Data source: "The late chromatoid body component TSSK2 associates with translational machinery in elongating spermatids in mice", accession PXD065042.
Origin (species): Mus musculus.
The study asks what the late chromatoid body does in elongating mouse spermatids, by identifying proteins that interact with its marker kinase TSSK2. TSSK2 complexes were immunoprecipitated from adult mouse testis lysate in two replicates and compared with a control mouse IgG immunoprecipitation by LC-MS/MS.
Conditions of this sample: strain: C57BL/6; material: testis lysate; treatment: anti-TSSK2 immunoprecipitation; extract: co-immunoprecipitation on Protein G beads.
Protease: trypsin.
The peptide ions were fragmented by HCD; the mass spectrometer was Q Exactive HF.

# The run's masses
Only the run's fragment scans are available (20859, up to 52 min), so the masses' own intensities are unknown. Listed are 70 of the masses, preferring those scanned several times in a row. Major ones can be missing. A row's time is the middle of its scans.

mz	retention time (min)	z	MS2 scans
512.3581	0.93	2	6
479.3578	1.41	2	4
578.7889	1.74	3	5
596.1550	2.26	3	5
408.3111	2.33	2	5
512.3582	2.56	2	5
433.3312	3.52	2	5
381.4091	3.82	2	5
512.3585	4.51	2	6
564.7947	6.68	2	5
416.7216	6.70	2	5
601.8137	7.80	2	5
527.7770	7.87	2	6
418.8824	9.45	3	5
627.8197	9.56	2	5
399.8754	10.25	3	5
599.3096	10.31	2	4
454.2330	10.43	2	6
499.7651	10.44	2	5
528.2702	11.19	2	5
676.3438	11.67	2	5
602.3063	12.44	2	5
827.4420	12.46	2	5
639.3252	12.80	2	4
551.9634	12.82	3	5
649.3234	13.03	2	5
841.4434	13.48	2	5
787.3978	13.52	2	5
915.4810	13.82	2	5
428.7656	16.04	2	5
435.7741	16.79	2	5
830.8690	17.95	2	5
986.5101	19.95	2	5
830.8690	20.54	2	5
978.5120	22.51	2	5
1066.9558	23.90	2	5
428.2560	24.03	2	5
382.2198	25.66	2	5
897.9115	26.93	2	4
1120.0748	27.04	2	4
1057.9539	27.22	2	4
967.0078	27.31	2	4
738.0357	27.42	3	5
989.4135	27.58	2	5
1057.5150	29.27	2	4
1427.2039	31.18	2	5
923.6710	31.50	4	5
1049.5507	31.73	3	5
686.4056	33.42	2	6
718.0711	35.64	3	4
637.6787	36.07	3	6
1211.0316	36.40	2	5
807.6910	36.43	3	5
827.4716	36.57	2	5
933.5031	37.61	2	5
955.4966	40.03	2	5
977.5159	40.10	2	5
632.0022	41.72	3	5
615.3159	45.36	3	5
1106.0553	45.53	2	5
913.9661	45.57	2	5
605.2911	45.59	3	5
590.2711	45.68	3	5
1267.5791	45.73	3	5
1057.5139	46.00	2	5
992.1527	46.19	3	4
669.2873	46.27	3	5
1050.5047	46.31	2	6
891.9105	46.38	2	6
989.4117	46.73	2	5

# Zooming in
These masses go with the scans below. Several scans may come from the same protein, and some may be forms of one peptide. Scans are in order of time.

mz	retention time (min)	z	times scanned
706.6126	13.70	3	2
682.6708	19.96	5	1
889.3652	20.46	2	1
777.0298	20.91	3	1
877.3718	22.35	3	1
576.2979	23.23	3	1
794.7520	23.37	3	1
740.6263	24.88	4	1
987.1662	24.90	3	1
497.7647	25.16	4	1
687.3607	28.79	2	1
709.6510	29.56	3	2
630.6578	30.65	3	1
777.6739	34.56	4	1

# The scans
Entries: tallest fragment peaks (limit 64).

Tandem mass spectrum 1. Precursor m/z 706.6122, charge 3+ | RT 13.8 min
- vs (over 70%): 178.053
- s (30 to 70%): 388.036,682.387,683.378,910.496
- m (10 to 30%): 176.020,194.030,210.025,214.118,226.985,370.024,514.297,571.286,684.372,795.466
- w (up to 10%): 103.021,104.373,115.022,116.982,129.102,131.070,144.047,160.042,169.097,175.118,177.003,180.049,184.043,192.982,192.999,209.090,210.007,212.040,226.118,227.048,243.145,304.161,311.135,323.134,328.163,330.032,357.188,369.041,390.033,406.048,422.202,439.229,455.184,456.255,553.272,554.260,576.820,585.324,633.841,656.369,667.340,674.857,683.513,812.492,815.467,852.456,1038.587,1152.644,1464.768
Annotation: none
Best match: unassigned

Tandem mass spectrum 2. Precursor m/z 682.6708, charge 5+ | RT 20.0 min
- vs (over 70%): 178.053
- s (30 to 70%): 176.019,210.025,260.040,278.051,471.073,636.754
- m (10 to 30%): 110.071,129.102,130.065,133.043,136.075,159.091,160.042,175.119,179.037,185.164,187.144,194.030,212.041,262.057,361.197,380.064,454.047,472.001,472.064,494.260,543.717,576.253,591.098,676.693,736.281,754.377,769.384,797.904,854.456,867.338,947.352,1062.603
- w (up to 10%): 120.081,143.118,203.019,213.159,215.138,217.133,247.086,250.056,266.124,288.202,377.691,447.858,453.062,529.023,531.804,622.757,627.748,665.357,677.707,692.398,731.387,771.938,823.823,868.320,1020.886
Annotation:
175.119 → y1+
576.253 → y5+
736.281 → y6+
823.823 → y13++
867.338 → y14++
947.352 → y15++
1020.886 → y16++
266.124 → b2+
543.717 → b9++
636.754 → b10++
627.748 → b10-H2O++
110.071 → immonium H
120.081 → immonium F
133.043 → immonium C(cam)
159.091 → immonium W
Best match: HQSQC(+57.02)KDSDWPFC(+57.02)SDDDWNHKC(+57.02)PSGC(+57.02)R 0.90

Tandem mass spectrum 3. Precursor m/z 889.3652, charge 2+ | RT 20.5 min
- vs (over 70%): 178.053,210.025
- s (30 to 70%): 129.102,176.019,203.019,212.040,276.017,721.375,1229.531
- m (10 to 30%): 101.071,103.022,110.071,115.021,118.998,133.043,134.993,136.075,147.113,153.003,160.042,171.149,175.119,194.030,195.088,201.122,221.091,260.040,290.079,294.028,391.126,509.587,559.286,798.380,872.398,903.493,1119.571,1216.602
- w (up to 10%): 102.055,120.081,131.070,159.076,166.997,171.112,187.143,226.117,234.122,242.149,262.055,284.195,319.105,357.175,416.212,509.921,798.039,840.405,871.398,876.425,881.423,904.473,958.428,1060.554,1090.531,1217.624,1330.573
Annotation:
147.113 → y1+
871.398 → y7+
958.428 → y8+
1229.531 → y11+
1330.573 → y12+
159.076 → b2+
319.105 → b3+
129.102 → y1-H2O+
102.055 → immonium E
133.043 → immonium C(cam)
136.075 → immonium Y
Best match: SAC(+57.02)ETPSSSSLDDYMK 0.90

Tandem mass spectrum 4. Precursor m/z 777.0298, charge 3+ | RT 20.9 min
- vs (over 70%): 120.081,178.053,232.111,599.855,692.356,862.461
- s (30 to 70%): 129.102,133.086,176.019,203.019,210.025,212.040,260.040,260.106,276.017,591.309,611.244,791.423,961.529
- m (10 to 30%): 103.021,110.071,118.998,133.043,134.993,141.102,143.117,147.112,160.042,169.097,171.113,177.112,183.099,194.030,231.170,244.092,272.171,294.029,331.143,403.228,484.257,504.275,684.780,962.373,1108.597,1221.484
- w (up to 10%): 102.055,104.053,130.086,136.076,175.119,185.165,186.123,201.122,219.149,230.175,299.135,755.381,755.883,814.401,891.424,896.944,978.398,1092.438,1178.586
Annotation:
147.112 → y1+
403.228 → y4+
504.275 → y5+
591.309 → y6+
692.356 → y7+
791.423 → y8+
862.461 → y9+
961.529 → y10+
1108.597 → y11+
260.106 → b2+
331.143 → b3+
978.398 → b9+
1092.438 → b10+
1221.484 → b11+
611.244 → b11++
684.780 → b12++
129.102 → y1-H2O+
130.086 → y1-NH3+
201.122 → y2-NH3+
133.043 → a1+
232.111 → a2+
143.117 → internal VA-CO
171.113 → internal VA
186.123 → internal GK
244.092 → internal EN
102.055 → immonium E
104.053 → immonium M
120.081 → immonium F
Best match: C(+57.02)VASGKMDENEFVAVTSTNAAK 0.99

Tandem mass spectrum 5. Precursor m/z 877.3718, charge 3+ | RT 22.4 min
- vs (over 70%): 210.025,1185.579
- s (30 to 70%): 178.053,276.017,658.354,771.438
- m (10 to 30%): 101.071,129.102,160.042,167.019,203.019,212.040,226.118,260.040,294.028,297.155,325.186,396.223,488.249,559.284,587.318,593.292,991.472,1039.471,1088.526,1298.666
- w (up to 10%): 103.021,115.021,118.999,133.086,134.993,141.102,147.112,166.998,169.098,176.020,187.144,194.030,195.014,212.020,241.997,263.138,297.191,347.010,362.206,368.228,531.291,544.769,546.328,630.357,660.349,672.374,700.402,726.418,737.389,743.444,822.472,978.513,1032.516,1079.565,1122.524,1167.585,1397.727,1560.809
Annotation:
737.389 → y6+
1079.565 → y9+
1039.471 → y17++
531.291 → y9-H2O++
101.071 → a1+
Best match: QYTC(+57.02)DEC(+57.02)GEC(+57.02)FTIQTTFSNLR 0.30 or SKPASSVSTSGDEDSSDSSDSEESPR 0.05 or something unlisted 0.65
More than one sequence is compatible with the scan.

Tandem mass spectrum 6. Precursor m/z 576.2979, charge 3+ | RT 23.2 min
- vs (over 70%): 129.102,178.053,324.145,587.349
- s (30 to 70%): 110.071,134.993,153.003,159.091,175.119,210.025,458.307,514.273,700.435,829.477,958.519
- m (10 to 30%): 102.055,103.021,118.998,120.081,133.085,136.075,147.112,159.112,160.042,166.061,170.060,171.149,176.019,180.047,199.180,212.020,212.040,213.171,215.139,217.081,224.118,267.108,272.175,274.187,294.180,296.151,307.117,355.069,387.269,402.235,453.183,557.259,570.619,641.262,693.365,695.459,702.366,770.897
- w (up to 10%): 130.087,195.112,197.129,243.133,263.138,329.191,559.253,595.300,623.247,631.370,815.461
Annotation:
175.119 → y1+
274.187 → y2+
387.269 → y3+
458.307 → y4+
587.349 → y5+
294.180 → y5++
700.435 → y6+
829.477 → y7+
958.519 → y8+
702.366 → y12++
770.897 → y13++
514.273 → y13+++
324.145 → b2+
453.183 → b3+
641.262 → b5+
693.365 → y12-H2O++
623.247 → b5-H2O+
296.151 → a2+
570.619 → parent-NH3+++
215.139 → internal EL-CO
217.081 → internal ES
243.133 → internal EL
267.108 → internal HE
102.055 → immonium E
110.071 → immonium H
159.091 → immonium W
Best match: WHESTKEELEALVR 0.99

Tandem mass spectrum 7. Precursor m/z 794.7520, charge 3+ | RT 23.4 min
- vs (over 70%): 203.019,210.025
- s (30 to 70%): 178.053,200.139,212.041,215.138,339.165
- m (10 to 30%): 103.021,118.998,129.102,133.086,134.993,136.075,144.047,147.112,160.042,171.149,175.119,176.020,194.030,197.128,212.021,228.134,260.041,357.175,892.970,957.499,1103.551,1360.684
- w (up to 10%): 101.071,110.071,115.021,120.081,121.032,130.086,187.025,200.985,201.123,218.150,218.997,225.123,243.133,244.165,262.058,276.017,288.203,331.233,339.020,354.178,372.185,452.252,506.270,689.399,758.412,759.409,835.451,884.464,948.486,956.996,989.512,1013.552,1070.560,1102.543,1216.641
Annotation:
147.112 → y1+
218.150 → y2+
331.233 → y3+
689.399 → y12++
835.451 → y14++
892.970 → y15++
956.996 → y16++
1070.560 → y18++
243.133 → b2+
357.175 → b3+
129.102 → y1-H2O+
130.086 → y1-NH3+
200.139 → y2-H2O+
201.123 → y2-NH3+
948.486 → y16-NH3++
225.123 → b2-H2O+
339.165 → b3-H2O+
452.252 → b4-H2O+
215.138 → a2+
101.071 → immonium Q
110.071 → immonium H
136.075 → immonium Y
957.499 → y16++ M+1
Best match: EINLQDYEGHQKQLQQVIAK 0.90

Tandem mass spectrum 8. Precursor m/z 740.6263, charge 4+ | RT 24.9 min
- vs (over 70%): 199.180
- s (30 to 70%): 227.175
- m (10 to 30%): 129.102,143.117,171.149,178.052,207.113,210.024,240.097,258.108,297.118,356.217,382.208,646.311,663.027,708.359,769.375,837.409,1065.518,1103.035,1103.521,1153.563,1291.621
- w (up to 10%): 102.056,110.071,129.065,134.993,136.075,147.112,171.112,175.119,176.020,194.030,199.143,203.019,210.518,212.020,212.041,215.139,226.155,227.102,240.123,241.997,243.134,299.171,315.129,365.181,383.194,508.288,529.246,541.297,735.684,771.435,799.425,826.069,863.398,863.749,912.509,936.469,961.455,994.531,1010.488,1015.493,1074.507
Annotation:
175.119 → y1+
508.288 → y4+
708.359 → y6+
837.409 → y7+
936.469 → y8+
1065.518 → y9+
1291.621 → y11+
646.311 → y11++
961.455 → y17++
1074.507 → y19++
1103.035 → y20++
735.684 → y20+++
1153.563 → y21++
769.375 → y21+++
826.069 → y23+++
227.175 → b2+
356.217 → b3+
541.297 → b5+
199.180 → a2+
143.117 → internal GI-CO
171.112 → internal GI
215.139 → internal IT
227.102 → internal PE
240.097 → internal EQ-H2O
243.134 → internal LE
258.108 → internal EQ
297.118 → internal EQG-H2O
299.171 → internal QGI
315.129 → internal EQG
102.056 → immonium E
110.071 → immonium H
136.075 → immonium Y
Best match: LLEQGITGPEGHVLSHPEEVEAEAVYR 0.99

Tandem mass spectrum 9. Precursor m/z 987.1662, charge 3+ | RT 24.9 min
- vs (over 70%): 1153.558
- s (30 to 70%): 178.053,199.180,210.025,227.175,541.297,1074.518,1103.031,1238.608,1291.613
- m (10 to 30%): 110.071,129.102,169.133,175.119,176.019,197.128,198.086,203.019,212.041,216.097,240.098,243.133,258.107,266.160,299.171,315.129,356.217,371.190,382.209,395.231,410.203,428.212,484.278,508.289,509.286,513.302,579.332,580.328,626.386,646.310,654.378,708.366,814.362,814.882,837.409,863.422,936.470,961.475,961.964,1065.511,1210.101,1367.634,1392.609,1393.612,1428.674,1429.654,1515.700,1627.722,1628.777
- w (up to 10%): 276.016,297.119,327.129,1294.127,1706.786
The same neutral mass as scan 8, in a different charge state and at about the same time. Shared peaks include scan 8's y8+, y9+, y11+, y11++, y17++, y19++, y20++ and y21++.
Annotation:
175.119 → y1+
508.289 → y4+
708.366 → y6+
837.409 → y7+
936.470 → y8+
1065.511 → y9+
1291.613 → y11+
646.310 → y11++
1428.674 → y12+
1515.700 → y13+
1628.777 → y14+
961.475 → y17++
1074.518 → y19++
1103.031 → y20++
1153.558 → y21++
1210.101 → y22++
1238.608 → y23++
227.175 → b2+
356.217 → b3+
484.278 → b4+
541.297 → b5+
654.378 → b6+
410.203 → y7-H2O++
1294.127 → y24-NH3++
199.180 → a2+
513.302 → a5+
626.386 → a6+
240.098 → internal EQ-H2O
243.133 → internal LE
258.107 → internal EQ
297.119 → internal EQG-H2O
299.171 → internal QGI
315.129 → internal EQG
371.190 → internal LEQ
428.212 → internal LEQG
110.071 → immonium H
Best match: LLEQGITGPEGHVLSHPEEVEAEAVYR 0.99

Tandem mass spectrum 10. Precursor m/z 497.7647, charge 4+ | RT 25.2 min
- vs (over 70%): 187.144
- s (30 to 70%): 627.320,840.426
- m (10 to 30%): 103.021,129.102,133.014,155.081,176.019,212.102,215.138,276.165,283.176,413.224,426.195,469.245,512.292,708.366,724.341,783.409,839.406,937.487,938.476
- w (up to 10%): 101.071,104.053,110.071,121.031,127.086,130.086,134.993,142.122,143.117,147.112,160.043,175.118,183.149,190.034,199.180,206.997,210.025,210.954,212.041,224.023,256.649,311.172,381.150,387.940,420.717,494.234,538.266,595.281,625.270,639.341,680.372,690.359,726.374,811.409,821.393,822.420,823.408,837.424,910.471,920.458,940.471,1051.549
Annotation:
175.118 → y1+
276.165 → y2+
413.224 → y3+
512.292 → y4+
256.649 → y4++
627.320 → y5+
783.409 → y7+
840.426 → y8+
420.717 → y8++
937.487 → y9+
469.245 → y9++
215.138 → b2+
538.266 → b5+
595.281 → b6+
708.366 → b7+
839.406 → b8+
938.476 → b9+
1051.549 → b10+
822.420 → y8-H2O+
823.408 → y8-NH3+
690.359 → b7-H2O+
821.393 → b8-H2O+
920.458 → b9-H2O+
187.144 → a2+
680.372 → a7+
811.409 → a8+
127.086 → internal PG-CO
155.081 → internal PG
212.102 → internal PGG
311.172 → internal PGGV
381.150 → internal DAHG
426.195 → internal PGGVD
104.053 → immonium M
110.071 → immonium H
Best match: TIDAHGLMVLPGGVDVHTR 0.99

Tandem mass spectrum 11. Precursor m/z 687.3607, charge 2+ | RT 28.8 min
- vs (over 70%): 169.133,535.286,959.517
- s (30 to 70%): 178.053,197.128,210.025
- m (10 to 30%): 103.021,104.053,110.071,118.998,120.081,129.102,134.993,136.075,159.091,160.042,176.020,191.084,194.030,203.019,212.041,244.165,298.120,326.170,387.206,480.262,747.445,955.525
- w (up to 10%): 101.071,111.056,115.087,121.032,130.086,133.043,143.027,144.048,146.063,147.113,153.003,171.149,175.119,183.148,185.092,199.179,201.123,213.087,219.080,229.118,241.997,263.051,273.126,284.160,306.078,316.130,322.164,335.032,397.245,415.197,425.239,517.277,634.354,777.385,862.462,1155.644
Annotation:
147.113 → y1+
535.286 → y5+
634.354 → y6+
747.445 → y7+
862.462 → y8+
959.517 → y9+
480.262 → y9++
1155.644 → y11+
219.080 → b2+
316.130 → b3+
415.197 → b4+
129.102 → y1-H2O+
130.086 → y1-NH3+
517.277 → y5-H2O+
298.120 → b3-H2O+
191.084 → a2+
387.206 → a4+
284.160 → internal SPV
326.170 → internal PDL
425.239 → internal VPDL
104.053 → immonium M
120.081 → immonium F
Best match: MSPVPDLVPGSFK 0.99

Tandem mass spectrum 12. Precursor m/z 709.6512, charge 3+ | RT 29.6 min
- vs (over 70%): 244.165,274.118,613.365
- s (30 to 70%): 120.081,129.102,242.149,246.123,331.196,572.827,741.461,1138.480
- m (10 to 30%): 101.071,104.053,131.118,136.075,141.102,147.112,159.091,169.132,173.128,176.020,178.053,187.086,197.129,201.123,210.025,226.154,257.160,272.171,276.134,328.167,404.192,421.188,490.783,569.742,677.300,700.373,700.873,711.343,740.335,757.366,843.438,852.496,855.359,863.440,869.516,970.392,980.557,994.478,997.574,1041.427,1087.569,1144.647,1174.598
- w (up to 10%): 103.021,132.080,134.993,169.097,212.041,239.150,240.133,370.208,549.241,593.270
Annotation:
147.112 → y1+
593.270 → y5+
740.335 → y6+
855.359 → y7+
970.392 → y8+
1041.427 → y9+
1138.480 → y10+
569.742 → y10++
242.149 → b2+
757.366 → b7+
129.102 → y1-H2O+
101.071 → immonium Q
104.053 → immonium M
120.081 → immonium F
Best match: LQMPVMGMTPADDFC(+57.02)QGTK 0.99

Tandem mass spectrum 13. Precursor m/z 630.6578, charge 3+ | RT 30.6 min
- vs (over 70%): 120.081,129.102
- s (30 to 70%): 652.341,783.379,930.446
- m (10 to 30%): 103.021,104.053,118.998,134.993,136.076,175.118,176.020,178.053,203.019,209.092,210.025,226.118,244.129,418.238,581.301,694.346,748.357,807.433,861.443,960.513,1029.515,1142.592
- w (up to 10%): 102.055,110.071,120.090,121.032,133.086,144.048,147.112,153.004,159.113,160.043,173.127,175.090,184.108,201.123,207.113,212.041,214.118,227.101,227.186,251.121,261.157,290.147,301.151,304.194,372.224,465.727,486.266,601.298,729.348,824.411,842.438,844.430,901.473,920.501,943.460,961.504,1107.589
Annotation:
175.118 → y1+
290.147 → y2+
418.238 → y3+
581.301 → y4+
652.341 → y5+
783.379 → y6+
930.446 → y7+
465.727 → y7++
1029.515 → y8+
1142.592 → y9+
244.129 → b2+
301.151 → b3+
601.298 → b6+
748.357 → b7+
861.443 → b8+
960.513 → b9+
1107.589 → b10+
226.118 → b2-H2O+
227.101 → b2-NH3+
214.118 → internal VN
261.157 → internal FL
104.053 → immonium M
120.081 → immonium F
136.076 → immonium Y
Best match: DKGVNSFLVFMAYKDR 0.98

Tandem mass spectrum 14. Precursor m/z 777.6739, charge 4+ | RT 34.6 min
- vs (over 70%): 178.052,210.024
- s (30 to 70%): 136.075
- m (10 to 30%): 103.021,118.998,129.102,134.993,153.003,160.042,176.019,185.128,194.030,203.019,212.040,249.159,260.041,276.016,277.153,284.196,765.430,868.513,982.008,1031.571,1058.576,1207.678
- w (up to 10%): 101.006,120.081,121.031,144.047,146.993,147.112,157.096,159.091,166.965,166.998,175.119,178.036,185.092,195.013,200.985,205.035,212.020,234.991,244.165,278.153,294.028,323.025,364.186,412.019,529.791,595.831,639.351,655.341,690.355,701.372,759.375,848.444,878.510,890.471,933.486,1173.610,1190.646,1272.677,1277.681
Annotation:
147.112 → y1+
244.165 → y2+
933.486 → y17++
982.008 → y18++
868.513 → b8+
1031.571 → b9+
129.102 → y1-H2O+
690.355 → y6-NH3+
277.153 → b5-H2O++
136.075 → immonium Y
Best match: VKLDDLLAYLPSSDTPLLKDTTPTHQPK via the M+1 peak 0.60 or something unlisted 0.40

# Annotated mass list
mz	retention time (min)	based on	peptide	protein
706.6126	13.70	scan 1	not assigned	-
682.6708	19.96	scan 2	HQSQC(+57.02)KDSDWPFC(+57.02)SDDDWNHKC(+57.02)PSGC(+57.02)R	Fga
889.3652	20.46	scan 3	SAC(+57.02)ETPSSSSLDDYMK	Ttk
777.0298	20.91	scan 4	C(+57.02)VASGKMDENEFVAVTSTNAAK	Dpysl4
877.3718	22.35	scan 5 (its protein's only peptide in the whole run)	QYTC(+57.02)DEC(+57.02)GEC(+57.02)FTIQTTFSNLR (only a guess)	Rslcan18, if the peptide is right (rests on one peptide)
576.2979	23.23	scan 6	WHESTKEELEALVR	Dpysl4
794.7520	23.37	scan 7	EINLQDYEGHQKQLQQVIAK	Fga
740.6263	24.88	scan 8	LLEQGITGPEGHVLSHPEEVEAEAVYR	Dpysl4
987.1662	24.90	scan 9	LLEQGITGPEGHVLSHPEEVEAEAVYR	Dpysl4
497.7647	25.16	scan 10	TIDAHGLMVLPGGVDVHTR	Dpysl4
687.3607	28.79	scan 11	MSPVPDLVPGSFK	Fga
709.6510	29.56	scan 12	LQMPVMGMTPADDFC(+57.02)QGTK	Dpysl4
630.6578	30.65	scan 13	DKGVNSFLVFMAYKDR	Dpysl4
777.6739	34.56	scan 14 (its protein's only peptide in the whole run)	VKLDDLLAYLPSSDTPLLKDTTPTHQPK via the M+1 peak (uncertain)	Cog1, if the peptide is right (rests on one peptide)

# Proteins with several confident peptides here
- Scans 2, 7 and 11: 3 peptides of Fibrinogen alpha chain (Fga, E9PV24). These scans cover residues 44-70, 192-211 and 227-239 of its 789 residues.
- Scans 4, 6, 8, 9, 10, 12 and 13: 6 peptides of Dihydropyrimidinase-related protein 4 (Dpysl4, O35098). These scans cover residues 57-94, 144-173, 212-238 and 369-390 of its 572 residues.